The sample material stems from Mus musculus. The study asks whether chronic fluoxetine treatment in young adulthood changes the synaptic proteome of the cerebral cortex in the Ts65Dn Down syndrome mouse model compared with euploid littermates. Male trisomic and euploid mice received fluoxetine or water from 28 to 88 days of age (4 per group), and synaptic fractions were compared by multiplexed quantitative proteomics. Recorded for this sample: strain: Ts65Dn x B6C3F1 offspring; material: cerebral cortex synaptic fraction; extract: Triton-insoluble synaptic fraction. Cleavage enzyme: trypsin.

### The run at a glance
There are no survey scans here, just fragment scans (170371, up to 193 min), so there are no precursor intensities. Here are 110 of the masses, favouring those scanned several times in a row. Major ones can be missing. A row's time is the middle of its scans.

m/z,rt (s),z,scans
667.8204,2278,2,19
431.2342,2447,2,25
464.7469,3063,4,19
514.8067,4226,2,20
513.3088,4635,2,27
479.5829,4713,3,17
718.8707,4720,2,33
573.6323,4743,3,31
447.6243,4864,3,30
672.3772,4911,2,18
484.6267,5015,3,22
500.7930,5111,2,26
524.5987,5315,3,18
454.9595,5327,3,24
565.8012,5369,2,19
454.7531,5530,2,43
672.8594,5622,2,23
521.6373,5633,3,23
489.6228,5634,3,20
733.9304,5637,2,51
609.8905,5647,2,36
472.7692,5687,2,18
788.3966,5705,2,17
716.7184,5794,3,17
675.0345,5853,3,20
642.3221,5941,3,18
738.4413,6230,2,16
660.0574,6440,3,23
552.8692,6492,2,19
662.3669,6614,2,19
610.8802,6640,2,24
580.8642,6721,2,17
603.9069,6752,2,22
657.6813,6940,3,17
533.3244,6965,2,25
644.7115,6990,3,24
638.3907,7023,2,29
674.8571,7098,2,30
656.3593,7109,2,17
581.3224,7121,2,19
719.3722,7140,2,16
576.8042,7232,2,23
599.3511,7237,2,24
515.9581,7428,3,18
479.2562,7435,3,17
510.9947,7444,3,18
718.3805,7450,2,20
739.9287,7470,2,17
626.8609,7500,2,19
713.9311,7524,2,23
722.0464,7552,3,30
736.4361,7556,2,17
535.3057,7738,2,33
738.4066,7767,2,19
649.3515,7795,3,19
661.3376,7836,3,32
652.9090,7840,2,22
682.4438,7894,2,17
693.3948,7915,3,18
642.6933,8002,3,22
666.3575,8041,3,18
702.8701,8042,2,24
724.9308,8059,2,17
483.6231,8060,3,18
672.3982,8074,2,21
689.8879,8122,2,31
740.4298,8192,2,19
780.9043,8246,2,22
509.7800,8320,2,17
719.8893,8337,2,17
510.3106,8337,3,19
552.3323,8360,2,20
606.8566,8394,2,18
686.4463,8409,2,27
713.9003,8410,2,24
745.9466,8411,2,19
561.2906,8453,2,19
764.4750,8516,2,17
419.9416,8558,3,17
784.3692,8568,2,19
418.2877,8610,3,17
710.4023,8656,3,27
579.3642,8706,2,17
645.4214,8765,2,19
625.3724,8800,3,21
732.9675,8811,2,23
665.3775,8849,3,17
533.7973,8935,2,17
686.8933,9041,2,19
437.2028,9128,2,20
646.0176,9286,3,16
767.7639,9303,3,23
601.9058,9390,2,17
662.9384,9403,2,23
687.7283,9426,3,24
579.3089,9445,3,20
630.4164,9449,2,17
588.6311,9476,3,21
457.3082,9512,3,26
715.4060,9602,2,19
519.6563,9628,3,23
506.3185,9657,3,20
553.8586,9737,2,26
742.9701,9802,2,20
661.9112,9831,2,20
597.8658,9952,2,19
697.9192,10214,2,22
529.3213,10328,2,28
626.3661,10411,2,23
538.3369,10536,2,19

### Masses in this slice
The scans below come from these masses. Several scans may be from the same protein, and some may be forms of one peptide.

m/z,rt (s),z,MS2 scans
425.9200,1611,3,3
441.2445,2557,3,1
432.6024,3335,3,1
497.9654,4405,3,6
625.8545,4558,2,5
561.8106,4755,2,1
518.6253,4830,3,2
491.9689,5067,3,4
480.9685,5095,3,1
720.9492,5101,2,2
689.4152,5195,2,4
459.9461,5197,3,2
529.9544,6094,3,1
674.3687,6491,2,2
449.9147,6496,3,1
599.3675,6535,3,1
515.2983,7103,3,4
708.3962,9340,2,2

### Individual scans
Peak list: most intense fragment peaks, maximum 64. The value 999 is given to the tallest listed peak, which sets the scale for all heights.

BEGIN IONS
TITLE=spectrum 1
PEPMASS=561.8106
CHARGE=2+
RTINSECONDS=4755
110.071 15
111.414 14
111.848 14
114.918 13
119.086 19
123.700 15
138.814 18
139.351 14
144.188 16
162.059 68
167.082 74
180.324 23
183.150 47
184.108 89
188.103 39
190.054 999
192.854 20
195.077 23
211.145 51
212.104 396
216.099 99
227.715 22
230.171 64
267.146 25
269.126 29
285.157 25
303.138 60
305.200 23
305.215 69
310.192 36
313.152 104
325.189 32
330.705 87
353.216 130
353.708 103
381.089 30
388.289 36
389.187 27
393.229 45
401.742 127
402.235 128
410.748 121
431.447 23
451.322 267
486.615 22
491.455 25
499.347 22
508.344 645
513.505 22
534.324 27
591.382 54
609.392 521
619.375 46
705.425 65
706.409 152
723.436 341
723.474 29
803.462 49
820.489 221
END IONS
Labelled peaks:
162.059  a_1
183.150  internal LP-CO
184.108  internal PN-CO
188.103  internal NT-CO
190.054  b_1
211.145  internal LP
212.104  internal PN
216.099  internal NT
303.138  b_2
305.215  intact tag
313.152  internal PNT
325.189  internal LPN
353.216  y_4-H2O++
353.708  y_4-NH3++
401.742  y_5-H2O++
402.235  y_5-NH3++
410.748  y_5++
451.322  y_1
508.344  y_2
591.382  y_3-H2O
609.392  y_3
705.425  y_4-H2O
706.409  y_4-NH3
723.436  y_4
803.462  y_5-NH3
820.489  y_5
Candidate: [Acetyl]-M[Oxidation]LPNTGK[TMTpro], probability 0.99
From: Hydroxysteroid dehydrogenase-like protein 2 (Hsdl2, Q2TPA8)

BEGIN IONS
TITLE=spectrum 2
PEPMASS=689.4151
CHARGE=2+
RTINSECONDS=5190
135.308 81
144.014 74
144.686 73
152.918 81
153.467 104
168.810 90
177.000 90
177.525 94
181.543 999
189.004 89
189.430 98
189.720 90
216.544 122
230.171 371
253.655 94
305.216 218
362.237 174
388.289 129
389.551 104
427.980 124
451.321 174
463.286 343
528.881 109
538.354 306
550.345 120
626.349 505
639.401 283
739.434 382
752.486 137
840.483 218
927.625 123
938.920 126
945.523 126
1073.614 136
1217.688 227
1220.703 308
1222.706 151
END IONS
Labelled peaks:
305.216  intact tag
362.237  b_1
451.321  y_1
463.286  b_2
538.354  y_2
626.349  b_3
639.401  y_3
739.434  b_4
752.486  y_4
840.483  b_5
Candidate: [TMTpro]-GTYLTSK[TMTpro], probability 0.99
From: Hydroxysteroid dehydrogenase-like protein 2 (Hsdl2, Q2TPA8)

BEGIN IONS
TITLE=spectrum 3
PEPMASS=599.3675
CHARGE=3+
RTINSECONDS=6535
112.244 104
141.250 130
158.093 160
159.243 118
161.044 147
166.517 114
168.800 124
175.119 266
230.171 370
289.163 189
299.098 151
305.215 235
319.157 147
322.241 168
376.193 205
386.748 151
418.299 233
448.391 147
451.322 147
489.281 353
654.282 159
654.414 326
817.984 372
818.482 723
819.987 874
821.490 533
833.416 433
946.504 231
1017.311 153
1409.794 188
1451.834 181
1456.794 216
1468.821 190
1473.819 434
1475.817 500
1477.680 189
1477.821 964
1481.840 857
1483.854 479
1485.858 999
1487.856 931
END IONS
Labelled peaks:
158.093  y_1-NH3
175.119  y_1
289.163  y_3
305.215  intact tag
376.193  y_4
418.299  b_1
489.281  y_5
654.414  b_6++
833.416  y_8
946.504  y_9
Candidate: [TMTpro]-LK[TMTpro]LSQELSGGR, probability 0.99
From: Actin-related protein 3B (Actr3b, Q641P0)

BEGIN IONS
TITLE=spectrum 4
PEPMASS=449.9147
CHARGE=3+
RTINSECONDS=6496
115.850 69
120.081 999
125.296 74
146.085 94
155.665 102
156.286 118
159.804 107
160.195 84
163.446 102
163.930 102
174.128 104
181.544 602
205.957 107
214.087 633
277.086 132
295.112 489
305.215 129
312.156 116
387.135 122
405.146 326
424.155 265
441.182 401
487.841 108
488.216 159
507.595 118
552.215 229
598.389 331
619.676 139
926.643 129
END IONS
Labelled peaks:
120.081  imm F
295.112  b_2
305.215  intact tag
387.135  internal M[Oxidation]EQ-H2O
405.146  internal M[Oxidation]EQ
424.155  b_3
488.216  b_4-CH4SO
552.215  b_4
598.389  y_2
Candidate: FM[Oxidation]EQVVFK[TMTpro], probability 0.98
From: Actin-related protein 3B (Actr3b, Q641P0)

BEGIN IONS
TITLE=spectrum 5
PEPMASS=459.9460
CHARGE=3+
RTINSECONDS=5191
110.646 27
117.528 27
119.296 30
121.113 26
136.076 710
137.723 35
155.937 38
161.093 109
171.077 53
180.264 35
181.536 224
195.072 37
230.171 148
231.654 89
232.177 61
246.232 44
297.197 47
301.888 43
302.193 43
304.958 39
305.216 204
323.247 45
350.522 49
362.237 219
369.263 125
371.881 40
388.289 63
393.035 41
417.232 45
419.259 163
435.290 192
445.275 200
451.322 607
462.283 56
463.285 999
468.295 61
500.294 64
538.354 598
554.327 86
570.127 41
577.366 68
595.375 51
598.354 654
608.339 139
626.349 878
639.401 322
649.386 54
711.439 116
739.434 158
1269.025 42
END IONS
Same neutral mass as scan 2, at another charge and at about the same time. The peaks in common include that scan's b_1, b_2, b_3, b_4, y_1, y_2 and y_3.
Labelled peaks:
136.076  imm Y
305.216  intact tag
362.237  b_1
435.290  a_2
445.275  b_2-H2O
451.322  y_1
463.285  b_2
500.294  y_6-NH3++
538.354  y_2
598.354  a_3
608.339  b_3-H2O
626.349  b_3
639.401  y_3
711.439  a_4
739.434  b_4
Candidate: [TMTpro]-GTYLTSK[TMTpro], probability 0.99
From: Hydroxysteroid dehydrogenase-like protein 2 (Hsdl2, Q2TPA8)

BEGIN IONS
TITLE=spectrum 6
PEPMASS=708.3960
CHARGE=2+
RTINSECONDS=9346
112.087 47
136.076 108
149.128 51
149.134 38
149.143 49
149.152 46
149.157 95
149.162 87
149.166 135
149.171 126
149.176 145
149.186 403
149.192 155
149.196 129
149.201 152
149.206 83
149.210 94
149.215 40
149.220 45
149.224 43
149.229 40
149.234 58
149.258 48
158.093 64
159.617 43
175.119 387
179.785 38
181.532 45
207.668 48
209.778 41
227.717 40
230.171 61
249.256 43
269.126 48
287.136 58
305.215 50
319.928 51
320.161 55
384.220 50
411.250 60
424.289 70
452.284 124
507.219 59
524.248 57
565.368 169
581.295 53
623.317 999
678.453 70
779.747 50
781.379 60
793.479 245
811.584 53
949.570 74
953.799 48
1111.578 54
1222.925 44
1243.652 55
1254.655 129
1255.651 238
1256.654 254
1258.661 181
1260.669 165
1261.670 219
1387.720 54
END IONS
Labelled peaks:
112.087  imm R-NH3
136.076  imm Y
158.093  y_1-NH3
175.119  y_1
287.136  y_2-NH3
305.215  intact tag
320.161  internal VGY
424.289  a_1
452.284  b_1
507.219  y_4-NH3
524.248  y_4
565.368  b_2
623.317  y_5
678.453  b_3
793.479  b_4
949.570  b_6
Candidate: [TMTpro]-FIIDVGYER, probability 0.99
From: Actin-related protein 3B (Actr3b, Q641P0)

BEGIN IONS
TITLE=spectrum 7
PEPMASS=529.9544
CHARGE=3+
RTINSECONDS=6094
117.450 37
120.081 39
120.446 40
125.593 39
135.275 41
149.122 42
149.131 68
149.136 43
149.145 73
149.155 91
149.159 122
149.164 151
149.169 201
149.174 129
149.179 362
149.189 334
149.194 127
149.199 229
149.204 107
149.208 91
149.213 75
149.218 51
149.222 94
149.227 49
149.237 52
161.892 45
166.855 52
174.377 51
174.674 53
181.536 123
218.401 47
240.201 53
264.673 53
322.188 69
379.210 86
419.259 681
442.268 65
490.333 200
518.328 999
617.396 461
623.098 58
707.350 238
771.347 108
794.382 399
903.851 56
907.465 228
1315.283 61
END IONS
Labelled peaks:
120.081  imm F
322.188  y_2
419.259  b_1
490.333  a_2
518.328  b_2
617.396  b_3
707.350  y_7-CH4SO
771.347  y_7
794.382  y_8-CH4SO
907.465  y_9-CH4SO
Candidate: [TMTpro]-NVVLSGGSTM[Oxidation]FR, probability 0.90
From: Actin-related protein 3B (Actr3b, Q641P0)

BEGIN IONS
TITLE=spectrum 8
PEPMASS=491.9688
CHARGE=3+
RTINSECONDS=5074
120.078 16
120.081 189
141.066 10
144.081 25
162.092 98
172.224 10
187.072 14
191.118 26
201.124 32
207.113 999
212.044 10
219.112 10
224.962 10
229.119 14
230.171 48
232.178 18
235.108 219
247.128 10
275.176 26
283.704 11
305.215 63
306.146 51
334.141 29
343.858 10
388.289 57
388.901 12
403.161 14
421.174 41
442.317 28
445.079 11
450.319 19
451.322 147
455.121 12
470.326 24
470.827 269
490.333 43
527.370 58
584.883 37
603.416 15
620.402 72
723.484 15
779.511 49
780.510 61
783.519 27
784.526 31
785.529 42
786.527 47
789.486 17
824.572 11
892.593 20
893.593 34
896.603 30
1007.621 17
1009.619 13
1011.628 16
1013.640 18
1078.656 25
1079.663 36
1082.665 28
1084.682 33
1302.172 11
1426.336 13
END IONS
Labelled peaks:
120.081  imm F
187.072  internal AD
191.118  internal FA-CO
201.124  internal DI-CO
207.113  a_2
219.112  internal FA
229.119  internal DI
235.108  b_2
305.215  intact tag
306.146  b_3
334.141  internal FAD
403.161  b_4-H2O
421.174  b_4
442.317  y_2++
451.322  y_1
470.827  y_3++
490.333  internal GK[TMTpro]
527.370  y_4++
584.883  y_5++
603.416  internal IGK[TMTpro]
620.402  y_6++
Candidate: SFADIGK[TMTpro]K[TMTpro], probability 0.99
From: Sodium-driven chloride bicarbonate exchanger (Slc4a10, Q5DTL9) (or a close relative)

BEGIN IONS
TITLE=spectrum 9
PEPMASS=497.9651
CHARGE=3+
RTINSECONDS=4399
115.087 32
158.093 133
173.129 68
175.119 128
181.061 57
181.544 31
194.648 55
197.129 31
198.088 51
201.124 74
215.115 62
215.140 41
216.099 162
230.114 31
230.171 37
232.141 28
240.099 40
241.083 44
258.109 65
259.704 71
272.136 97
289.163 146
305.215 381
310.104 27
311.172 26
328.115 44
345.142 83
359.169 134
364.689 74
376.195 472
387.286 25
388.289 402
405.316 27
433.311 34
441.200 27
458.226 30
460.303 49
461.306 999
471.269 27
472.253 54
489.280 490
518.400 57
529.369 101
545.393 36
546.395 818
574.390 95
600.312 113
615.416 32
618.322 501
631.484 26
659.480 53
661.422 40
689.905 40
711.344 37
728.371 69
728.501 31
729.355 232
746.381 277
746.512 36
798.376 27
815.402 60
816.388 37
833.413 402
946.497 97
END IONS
Compared with scan 3, this peptide measures about 304.21 Da lighter. Shared peaks include scan 3's y_1, y_3, y_4, y_5, y_8 and y_9.
Labelled peaks:
158.093  y_1-NH3
173.129  internal LS-CO
175.119  y_1
198.088  internal SQ-H2O
201.124  internal LS
215.115  y_2-NH3
216.099  internal SQ
230.114  internal QE-CO
232.141  y_2
240.099  internal QE-H2O
258.109  internal QE
272.136  y_3-NH3
289.163  y_3
305.215  intact tag
345.142  internal SQE
359.169  y_4-NH3
364.689  y_7-H2O++
376.195  y_4
458.226  internal LSQE
471.269  y_5-H2O
472.253  y_5-NH3
489.280  y_5
518.400  a_2
529.369  b_2-NH3
546.395  b_2
600.312  y_6-H2O
618.322  y_6
631.484  a_3
659.480  b_3
689.905  y_10++
728.371  y_7-H2O
728.501  b_4-H2O
729.355  y_7-NH3
746.381  y_7
746.512  b_4
815.402  y_8-H2O
816.388  y_8-NH3
833.413  y_8
946.497  y_9
Candidate: LK[TMTpro]LSQELSGGR, probability 0.99
From: Actin-related protein 3B (Actr3b, Q641P0)

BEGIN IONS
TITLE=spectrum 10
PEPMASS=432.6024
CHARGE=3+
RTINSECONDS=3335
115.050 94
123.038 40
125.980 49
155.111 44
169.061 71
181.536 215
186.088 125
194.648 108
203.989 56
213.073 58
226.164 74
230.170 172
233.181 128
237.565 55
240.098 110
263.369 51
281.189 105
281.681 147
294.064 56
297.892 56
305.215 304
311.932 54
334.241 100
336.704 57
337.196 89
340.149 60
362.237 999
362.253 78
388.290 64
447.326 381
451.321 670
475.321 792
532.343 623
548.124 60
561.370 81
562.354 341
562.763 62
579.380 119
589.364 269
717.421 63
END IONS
Labelled peaks:
115.050  internal GG
186.088  internal GQ
226.164  y_1++
281.681  y_2-NH3++
305.215  intact tag
334.241  a_1
362.237  b_1
447.326  a_2
451.321  y_1
475.321  b_2
532.343  b_3
561.370  y_2-H2O
562.354  y_2-NH3
579.380  y_2
589.364  b_4
717.421  b_5
Candidate: [TMTpro]-GLGGQQK[TMTpro], probability 0.99
From: Sodium-driven chloride bicarbonate exchanger (Slc4a10, Q5DTL9)

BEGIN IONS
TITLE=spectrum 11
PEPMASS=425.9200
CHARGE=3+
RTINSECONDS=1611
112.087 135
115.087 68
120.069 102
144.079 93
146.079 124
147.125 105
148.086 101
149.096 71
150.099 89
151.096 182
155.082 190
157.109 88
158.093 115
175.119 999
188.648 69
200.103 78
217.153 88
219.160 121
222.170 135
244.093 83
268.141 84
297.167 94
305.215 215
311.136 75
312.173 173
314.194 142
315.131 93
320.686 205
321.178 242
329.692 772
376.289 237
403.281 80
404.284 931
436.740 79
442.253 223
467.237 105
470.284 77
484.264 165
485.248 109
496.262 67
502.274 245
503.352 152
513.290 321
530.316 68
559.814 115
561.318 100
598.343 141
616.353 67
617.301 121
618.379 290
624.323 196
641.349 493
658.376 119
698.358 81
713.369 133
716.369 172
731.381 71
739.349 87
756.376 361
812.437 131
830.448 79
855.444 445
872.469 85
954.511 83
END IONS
Labelled peaks:
112.087  imm R-NH3
157.109  y_1-H2O
158.093  y_1-NH3
175.119  y_1
200.103  internal QA
244.093  internal DQ
305.215  intact tag
314.194  y_2-NH3
315.131  internal DQA
321.178  y_5-NH3++
329.692  y_5++
376.289  a_1
404.284  b_1
436.740  y_7++
442.253  y_3-NH3
484.264  internal QAQR
503.352  b_2
513.290  y_4-NH3
530.316  y_4
618.379  b_3
641.349  y_5-NH3
658.376  y_5
756.376  y_6-NH3
855.444  y_7-NH3
872.469  y_7
Candidate: [TMTpro]-VVDQAQRR, probability 0.99
From: Actin-related protein 3B (Actr3b, Q641P0)

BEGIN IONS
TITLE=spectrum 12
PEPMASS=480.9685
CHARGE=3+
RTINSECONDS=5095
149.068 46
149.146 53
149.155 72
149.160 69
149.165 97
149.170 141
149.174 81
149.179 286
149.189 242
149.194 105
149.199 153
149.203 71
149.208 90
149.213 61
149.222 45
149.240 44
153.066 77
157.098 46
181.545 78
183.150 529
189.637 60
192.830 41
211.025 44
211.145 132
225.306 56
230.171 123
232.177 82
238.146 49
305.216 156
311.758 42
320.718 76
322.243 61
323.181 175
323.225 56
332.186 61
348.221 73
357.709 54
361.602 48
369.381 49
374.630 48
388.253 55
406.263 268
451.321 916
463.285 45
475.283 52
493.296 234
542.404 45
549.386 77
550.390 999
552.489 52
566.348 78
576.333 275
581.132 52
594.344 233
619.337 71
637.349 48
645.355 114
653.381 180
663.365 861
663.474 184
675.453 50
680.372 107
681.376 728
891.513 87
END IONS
Labelled peaks:
183.150  internal PI-CO
211.145  internal PI
305.216  intact tag
406.263  b_1
451.321  y_1
475.283  b_2-H2O
493.296  b_2
550.390  y_2
566.348  a_3
576.333  b_3-H2O
594.344  b_3
653.381  a_4
663.365  b_4-H2O
663.474  y_3
681.376  b_4
891.513  b_6
Candidate: [TMTpro]-TSTSPIVK[TMTpro], probability 0.99
From: Immunoglobulin kappa constant (Igkc, P01837)

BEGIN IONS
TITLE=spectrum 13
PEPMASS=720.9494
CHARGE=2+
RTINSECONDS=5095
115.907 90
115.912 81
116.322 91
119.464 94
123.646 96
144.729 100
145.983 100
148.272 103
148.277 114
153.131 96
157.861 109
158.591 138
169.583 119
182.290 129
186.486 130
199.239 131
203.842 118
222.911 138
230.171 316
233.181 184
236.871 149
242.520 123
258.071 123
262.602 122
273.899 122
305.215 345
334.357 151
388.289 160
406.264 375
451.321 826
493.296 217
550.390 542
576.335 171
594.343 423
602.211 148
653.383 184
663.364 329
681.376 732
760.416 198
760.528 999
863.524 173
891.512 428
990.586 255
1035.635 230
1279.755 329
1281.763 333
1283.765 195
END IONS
Same neutral mass as scan 12, in a different charge state and at about the same time. Shared peaks include scan 12's b_1, b_2, b_3, b_4, b_6, y_1 and y_2.
Labelled peaks:
305.215  intact tag
406.264  b_1
451.321  y_1
493.296  b_2
550.390  y_2
576.335  b_3-H2O
594.343  b_3
653.383  a_4
663.364  b_4-H2O
681.376  b_4
760.416  b_5-H2O
760.528  y_4
863.524  a_6
891.512  b_6
990.586  b_7
1035.635  y_7
Candidate: [TMTpro]-TSTSPIVK[TMTpro], probability 0.99
From: Immunoglobulin kappa constant (Igkc, P01837)

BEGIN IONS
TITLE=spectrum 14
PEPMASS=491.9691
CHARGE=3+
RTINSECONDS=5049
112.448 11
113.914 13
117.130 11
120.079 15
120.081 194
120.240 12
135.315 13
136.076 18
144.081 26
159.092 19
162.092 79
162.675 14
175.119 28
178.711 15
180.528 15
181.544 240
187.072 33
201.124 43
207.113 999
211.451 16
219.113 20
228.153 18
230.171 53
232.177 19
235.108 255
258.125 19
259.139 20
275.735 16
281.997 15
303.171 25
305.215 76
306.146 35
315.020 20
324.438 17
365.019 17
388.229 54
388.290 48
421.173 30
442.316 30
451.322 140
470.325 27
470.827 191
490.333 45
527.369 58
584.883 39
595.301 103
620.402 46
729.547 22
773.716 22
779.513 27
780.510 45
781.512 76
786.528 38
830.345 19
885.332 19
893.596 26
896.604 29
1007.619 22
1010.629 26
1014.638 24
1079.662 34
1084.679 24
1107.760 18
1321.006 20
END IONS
The same precursor as scan 8 and at about the same time. Shared peaks include scan 8's b_3, b_4, y_1, y_2++, y_3++, y_4++, y_5++ and y_6++.
Labelled peaks:
120.081  imm F
187.072  internal AD
207.113  a_2
219.113  internal FA
235.108  b_2
305.215  intact tag
306.146  b_3
421.173  b_4
442.316  y_2++
451.322  y_1
470.827  y_3++
490.333  internal GK[TMTpro]
527.369  y_4++
584.883  y_5++
620.402  y_6++
Candidate: SFADIGK[TMTpro]K[TMTpro], probability 0.99
From: Sodium-driven chloride bicarbonate exchanger (Slc4a10, Q5DTL9) (or a close relative)

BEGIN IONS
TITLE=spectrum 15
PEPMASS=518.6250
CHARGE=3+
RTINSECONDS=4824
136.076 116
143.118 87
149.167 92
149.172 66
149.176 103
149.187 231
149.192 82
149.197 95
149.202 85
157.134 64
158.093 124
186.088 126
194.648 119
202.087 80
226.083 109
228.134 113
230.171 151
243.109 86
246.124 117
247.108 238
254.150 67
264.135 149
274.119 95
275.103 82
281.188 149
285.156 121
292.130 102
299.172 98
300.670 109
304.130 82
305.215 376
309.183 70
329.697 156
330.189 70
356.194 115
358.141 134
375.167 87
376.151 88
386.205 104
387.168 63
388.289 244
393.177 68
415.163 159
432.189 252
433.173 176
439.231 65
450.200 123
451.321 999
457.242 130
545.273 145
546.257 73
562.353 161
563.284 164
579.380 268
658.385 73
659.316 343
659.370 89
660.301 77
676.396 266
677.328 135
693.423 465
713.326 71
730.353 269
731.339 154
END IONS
Labelled peaks:
136.076  imm Y
158.093  internal NA-CO
186.088  internal NA
228.134  internal IN
243.109  internal NQ
264.135  a_2
274.119  b_2-H2O
275.103  b_2-NH3
285.156  internal GIN
292.130  b_2
299.172  internal INA
305.215  intact tag
356.194  internal INQ
375.167  b_3-H2O
376.151  b_3-NH3
386.205  internal TGIN
393.177  b_3
432.189  b_4-H2O
433.173  b_4-NH3
450.200  b_4
451.321  y_1
545.273  b_5-H2O
546.257  b_5-NH3
562.353  y_2-NH3
563.284  b_5
579.380  y_2
659.316  b_6-H2O
660.301  b_6-NH3
676.396  y_3-NH3
677.328  b_6
693.423  y_3
730.353  b_7-H2O
731.339  b_7-NH3
Candidate: QYTGINAINQK[TMTpro], probability 0.99
From: Actin-related protein 3B (Actr3b, Q641P0)

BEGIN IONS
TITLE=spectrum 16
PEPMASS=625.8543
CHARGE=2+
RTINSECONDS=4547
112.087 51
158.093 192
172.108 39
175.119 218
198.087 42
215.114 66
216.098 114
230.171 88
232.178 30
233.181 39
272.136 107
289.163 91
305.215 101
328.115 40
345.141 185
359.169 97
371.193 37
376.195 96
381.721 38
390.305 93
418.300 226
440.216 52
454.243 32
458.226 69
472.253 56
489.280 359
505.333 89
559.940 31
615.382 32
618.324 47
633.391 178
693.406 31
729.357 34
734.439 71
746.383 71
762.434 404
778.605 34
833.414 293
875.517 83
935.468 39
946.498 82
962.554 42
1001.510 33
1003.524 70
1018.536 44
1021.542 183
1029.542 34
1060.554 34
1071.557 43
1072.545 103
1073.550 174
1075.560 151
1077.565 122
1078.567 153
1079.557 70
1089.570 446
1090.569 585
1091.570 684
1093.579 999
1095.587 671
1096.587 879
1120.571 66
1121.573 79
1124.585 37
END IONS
Relative to scan 9, this peptide measures about 241.18 Da lighter. Shared peaks include that scan's y_1, y_3, y_4, y_5, y_6, y_7 and y_8. Moved by the same mass: scan 9's b_3 to 418.300 (b_1 here), b_4 to 505.333 (b_2 here).
Labelled peaks:
112.087  imm R-NH3
158.093  y_1-NH3
175.119  y_1
215.114  y_2-NH3
272.136  y_3-NH3
289.163  y_3
305.215  intact tag
345.141  internal SQE
359.169  y_4-NH3
371.193  internal QEL
376.195  y_4
390.305  a_1
418.300  b_1
458.226  internal SQEL
472.253  y_5-NH3
489.280  y_5
505.333  b_2
615.382  b_3-H2O
618.324  y_6
633.391  b_3
729.357  y_7-NH3
734.439  a_4
746.383  y_7
762.434  b_4
833.414  y_8
875.517  b_5
962.554  b_6
Candidate: [TMTpro]-LSQELSGGR, probability 0.99
From: Actin-related protein 3B (Actr3b, Q641P0)

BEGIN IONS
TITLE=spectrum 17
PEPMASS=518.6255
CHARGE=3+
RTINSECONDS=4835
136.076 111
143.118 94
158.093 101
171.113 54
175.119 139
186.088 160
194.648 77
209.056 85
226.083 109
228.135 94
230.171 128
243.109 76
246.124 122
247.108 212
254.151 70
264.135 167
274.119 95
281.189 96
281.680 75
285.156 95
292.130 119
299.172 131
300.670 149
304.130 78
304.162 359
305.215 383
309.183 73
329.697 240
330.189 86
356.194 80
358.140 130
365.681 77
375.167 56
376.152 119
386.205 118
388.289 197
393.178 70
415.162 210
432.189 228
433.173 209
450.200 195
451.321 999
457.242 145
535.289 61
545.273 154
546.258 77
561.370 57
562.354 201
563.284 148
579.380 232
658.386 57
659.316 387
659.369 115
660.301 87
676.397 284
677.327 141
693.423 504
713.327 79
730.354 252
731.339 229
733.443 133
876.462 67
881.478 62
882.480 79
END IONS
Same precursor as scan 15 and at about the same time. Shared peaks include that scan's b_2, b_3, b_4, b_5, b_6, y_1, y_2 and y_3.
Labelled peaks:
136.076  imm Y
143.118  internal GI-CO
158.093  internal NA-CO
171.113  internal GI
186.088  internal NA
228.135  internal IN
243.109  internal NQ
264.135  a_2
274.119  b_2-H2O
281.680  y_2-NH3++
285.156  internal GIN
292.130  b_2
299.172  internal INA
305.215  intact tag
356.194  internal INQ
375.167  b_3-H2O
376.152  b_3-NH3
386.205  internal TGIN
393.178  b_3
432.189  b_4-H2O
433.173  b_4-NH3
450.200  b_4
451.321  y_1
535.289  a_5
545.273  b_5-H2O
546.258  b_5-NH3
561.370  y_2-H2O
562.354  y_2-NH3
563.284  b_5
579.380  y_2
659.316  b_6-H2O
660.301  b_6-NH3
676.397  y_3-NH3
677.327  b_6
693.423  y_3
730.354  b_7-H2O
731.339  b_7-NH3
Candidate: QYTGINAINQK[TMTpro], probability 0.99
From: Actin-related protein 3B (Actr3b, Q641P0)

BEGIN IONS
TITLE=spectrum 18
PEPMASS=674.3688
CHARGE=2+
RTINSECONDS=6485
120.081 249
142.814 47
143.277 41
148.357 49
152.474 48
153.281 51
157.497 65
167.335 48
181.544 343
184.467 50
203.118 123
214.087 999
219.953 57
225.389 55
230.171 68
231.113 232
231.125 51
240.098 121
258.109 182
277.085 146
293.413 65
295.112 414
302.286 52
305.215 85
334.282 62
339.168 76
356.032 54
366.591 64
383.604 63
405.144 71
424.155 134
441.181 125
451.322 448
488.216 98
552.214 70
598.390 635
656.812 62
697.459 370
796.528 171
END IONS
Same neutral mass as scan 4, in a different charge state and at about the same time. Recurring here: scan 4's b_2, b_3, b_4 and y_2.
Labelled peaks:
120.081  imm F
231.113  b_2-CH4SO
240.098  internal EQ-H2O
258.109  internal EQ
277.085  internal M[Oxidation]E
295.112  b_2
305.215  intact tag
405.144  internal M[Oxidation]EQ
424.155  b_3
451.322  y_1
488.216  b_4-CH4SO
552.214  b_4
598.390  y_2
697.459  y_3
796.528  y_4
Candidate: FM[Oxidation]EQVVFK[TMTpro], probability 0.99
From: Actin-related protein 3B (Actr3b, Q641P0)

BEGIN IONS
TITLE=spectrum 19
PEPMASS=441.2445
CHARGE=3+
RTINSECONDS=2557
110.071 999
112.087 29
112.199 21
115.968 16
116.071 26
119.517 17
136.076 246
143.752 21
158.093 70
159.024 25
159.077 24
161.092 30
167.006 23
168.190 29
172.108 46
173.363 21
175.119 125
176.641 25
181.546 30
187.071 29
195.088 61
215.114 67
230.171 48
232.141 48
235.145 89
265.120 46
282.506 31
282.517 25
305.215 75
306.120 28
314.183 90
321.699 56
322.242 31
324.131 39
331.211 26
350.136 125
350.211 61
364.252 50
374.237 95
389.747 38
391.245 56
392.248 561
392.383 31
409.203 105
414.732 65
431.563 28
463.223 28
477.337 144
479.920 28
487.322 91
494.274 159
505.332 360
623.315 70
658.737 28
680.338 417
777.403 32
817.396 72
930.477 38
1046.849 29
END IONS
Labelled peaks:
110.071  imm H
112.087  imm R-NH3
136.076  imm Y
158.093  y_1-NH3
159.077  internal GE-CO
175.119  y_1
187.071  internal GE
195.088  internal HG
215.114  y_2-NH3
232.141  y_2
305.215  intact tag
306.120  internal HGE-H2O
314.183  y_3-NH3
321.699  b_3++
324.131  internal HGE
331.211  y_3
350.136  internal GEY
350.211  b_4++
364.252  a_1
392.248  b_1
409.203  y_7++
414.732  b_5++
477.337  a_2
487.322  b_2-H2O
494.274  y_4
505.332  b_2
623.315  y_5
680.338  y_6
817.396  y_7
930.477  y_8
Candidate: [TMTpro]-SLHGEYVGR, probability 0.99
From: Sodium-driven chloride bicarbonate exchanger (Slc4a10, Q5DTL9)

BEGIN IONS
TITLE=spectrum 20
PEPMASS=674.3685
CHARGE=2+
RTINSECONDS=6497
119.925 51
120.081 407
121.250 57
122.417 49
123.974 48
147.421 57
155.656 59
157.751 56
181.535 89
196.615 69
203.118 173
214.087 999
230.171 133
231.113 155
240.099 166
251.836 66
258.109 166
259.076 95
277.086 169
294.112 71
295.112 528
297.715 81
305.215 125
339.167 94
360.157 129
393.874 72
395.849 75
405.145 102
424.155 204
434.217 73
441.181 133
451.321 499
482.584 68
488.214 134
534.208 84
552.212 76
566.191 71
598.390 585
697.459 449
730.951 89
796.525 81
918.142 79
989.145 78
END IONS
Same neutral mass as scan 4, at another charge and at about the same time. Recurring here: that scan's b_2, b_3, b_4 and y_2.
Labelled peaks:
120.081  imm F
231.113  b_2-CH4SO
240.099  internal EQ-H2O
258.109  internal EQ
259.076  internal M[Oxidation]E-H2O
277.086  internal M[Oxidation]E
295.112  b_2
305.215  intact tag
360.157  b_3-CH4SO
405.145  internal M[Oxidation]EQ
424.155  b_3
451.321  y_1
488.214  b_4-CH4SO
534.208  b_4-H2O
552.212  b_4
598.390  y_2
697.459  y_3
796.525  y_4
Candidate: FM[Oxidation]EQVVFK[TMTpro], probability 0.99
From: Actin-related protein 3B (Actr3b, Q641P0)

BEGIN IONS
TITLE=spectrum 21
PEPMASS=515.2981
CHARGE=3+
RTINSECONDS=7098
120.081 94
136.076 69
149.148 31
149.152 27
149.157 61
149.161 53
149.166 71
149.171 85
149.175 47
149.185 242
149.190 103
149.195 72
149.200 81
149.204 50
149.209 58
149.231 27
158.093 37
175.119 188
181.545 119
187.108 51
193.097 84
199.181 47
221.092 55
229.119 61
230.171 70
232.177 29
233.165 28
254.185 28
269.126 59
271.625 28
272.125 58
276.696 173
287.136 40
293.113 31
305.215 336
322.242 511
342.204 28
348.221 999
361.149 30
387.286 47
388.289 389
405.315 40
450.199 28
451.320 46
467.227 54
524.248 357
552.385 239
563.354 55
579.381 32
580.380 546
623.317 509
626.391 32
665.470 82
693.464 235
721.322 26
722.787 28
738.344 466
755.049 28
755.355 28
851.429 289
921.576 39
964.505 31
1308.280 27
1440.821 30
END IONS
Relative to scan 6, the neutral mass is about 128.10 Da heavier. Shared peaks include that scan's y_1, y_4 and y_5. Moved by the same mass: that scan's b_1 to 580.380 (b_2 here), b_2 to 693.464 (b_3 here), b_4 to 921.576 (b_5 here).
Labelled peaks:
120.081  imm F
136.076  imm Y
158.093  y_1-NH3
175.119  y_1
193.097  internal GY-CO
221.092  internal GY
229.119  internal ID
272.125  internal DVG
287.136  y_2-NH3
293.113  internal YE
305.215  intact tag
342.204  internal IID
405.315  a_1
450.199  y_3-NH3
467.227  y_3
524.248  y_4
552.385  a_2
563.354  b_2-NH3
580.380  b_2
623.317  y_5
665.470  a_3
693.464  b_3
721.322  y_6-NH3
738.344  y_6
851.429  y_7
921.576  b_5
964.505  y_8
Candidate: K[TMTpro]FIIDVGYER, probability 0.90; else [TMTpro]-KFIIDVGYER, probability 0.05
The peaks do not settle the modification site.
From: Actin-related protein 3B (Actr3b, Q641P0)

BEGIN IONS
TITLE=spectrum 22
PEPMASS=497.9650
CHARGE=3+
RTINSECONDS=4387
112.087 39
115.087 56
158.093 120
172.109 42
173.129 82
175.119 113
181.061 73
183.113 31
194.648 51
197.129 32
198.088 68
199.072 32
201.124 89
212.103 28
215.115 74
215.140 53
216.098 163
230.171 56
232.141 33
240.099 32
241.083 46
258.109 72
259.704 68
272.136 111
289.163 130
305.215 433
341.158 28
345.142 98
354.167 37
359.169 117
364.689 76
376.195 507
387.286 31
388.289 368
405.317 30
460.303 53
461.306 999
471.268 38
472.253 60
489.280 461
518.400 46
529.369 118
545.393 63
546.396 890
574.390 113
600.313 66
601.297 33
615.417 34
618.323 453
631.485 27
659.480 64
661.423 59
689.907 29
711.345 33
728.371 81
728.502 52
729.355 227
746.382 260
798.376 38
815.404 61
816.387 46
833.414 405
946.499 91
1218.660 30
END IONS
Same precursor as scan 9 and at about the same time. Shared peaks include scan 9's y_3, y_4, y_5, y_6, y_7, y_8, y_9 and y_10++.
Labelled peaks:
112.087  imm R-NH3
158.093  y_1-NH3
173.129  internal LS-CO
175.119  y_1
183.113  internal LS-H2O
198.088  internal SQ-H2O
201.124  internal LS
215.115  y_2-NH3
216.098  internal SQ
232.141  y_2
240.099  internal QE-H2O
258.109  internal QE
272.136  y_3-NH3
289.163  y_3
305.215  intact tag
345.142  internal SQE
359.169  y_4-NH3
364.689  y_7-H2O++
376.195  y_4
471.268  y_5-H2O
472.253  y_5-NH3
489.280  y_5
518.400  a_2
529.369  b_2-NH3
546.396  b_2
600.313  y_6-H2O
601.297  y_6-NH3
618.323  y_6
631.485  a_3
659.480  b_3
689.907  y_10++
728.371  y_7-H2O
728.502  b_4-H2O
729.355  y_7-NH3
746.382  y_7
815.404  y_8-H2O
816.387  y_8-NH3
833.414  y_8
946.499  y_9
Candidate: LK[TMTpro]LSQELSGGR, probability 0.99
From: Actin-related protein 3B (Actr3b, Q641P0)

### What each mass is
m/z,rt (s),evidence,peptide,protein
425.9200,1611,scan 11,[TMTpro]-VVDQAQRR,Actr3b
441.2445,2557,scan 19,[TMTpro]-SLHGEYVGR,Slc4a10
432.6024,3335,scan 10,[TMTpro]-GLGGQQK[TMTpro],Slc4a10
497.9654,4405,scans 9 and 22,LK[TMTpro]LSQELSGGR,Actr3b
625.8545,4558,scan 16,[TMTpro]-LSQELSGGR,Actr3b
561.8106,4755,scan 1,[Acetyl]-M[Oxidation]LPNTGK[TMTpro],Hsdl2
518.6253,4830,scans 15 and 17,QYTGINAINQK[TMTpro],Actr3b
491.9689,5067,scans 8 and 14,SFADIGK[TMTpro]K[TMTpro],Slc4a10 (or a close relative)
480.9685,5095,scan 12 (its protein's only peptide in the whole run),[TMTpro]-TSTSPIVK[TMTpro],Igkc (rests on one peptide)
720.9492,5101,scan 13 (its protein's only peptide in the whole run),[TMTpro]-TSTSPIVK[TMTpro],Igkc (rests on one peptide)
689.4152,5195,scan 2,[TMTpro]-GTYLTSK[TMTpro],Hsdl2
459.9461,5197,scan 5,[TMTpro]-GTYLTSK[TMTpro],Hsdl2
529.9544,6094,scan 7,[TMTpro]-NVVLSGGSTM[Oxidation]FR,Actr3b
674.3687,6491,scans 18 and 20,FM[Oxidation]EQVVFK[TMTpro],Actr3b
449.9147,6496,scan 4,FM[Oxidation]EQVVFK[TMTpro],Actr3b
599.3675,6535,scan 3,[TMTpro]-LK[TMTpro]LSQELSGGR,Actr3b
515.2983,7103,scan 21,K[TMTpro]FIIDVGYER (site uncertain),Actr3b
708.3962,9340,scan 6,[TMTpro]-FIIDVGYER,Actr3b

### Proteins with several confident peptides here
- Scans 1, 2 and 5: 2 peptides of Hydroxysteroid dehydrogenase-like protein 2 (Hsdl2, Q2TPA8). These scans cover residues 1-7 and 128-134 of its 490 residues.
- Scans 3, 4, 6, 7, 9, 11, 15, 16, 17, 18, 20, 21 and 22: 8 peptides of Actin-related protein 3B (Actr3b, Q641P0). These scans cover residues 43-50, 92-99, 255-275, 318-329 and 347-357 of its 418 residues.
- Scans 8, 10, 14 and 19: 3 peptides of Sodium-driven chloride bicarbonate exchanger (Slc4a10, Q5DTL9). These scans cover residues 238-245, 287-293 and 705-713 of its 1118 residues. 1 of the peptides could also come from a close relative.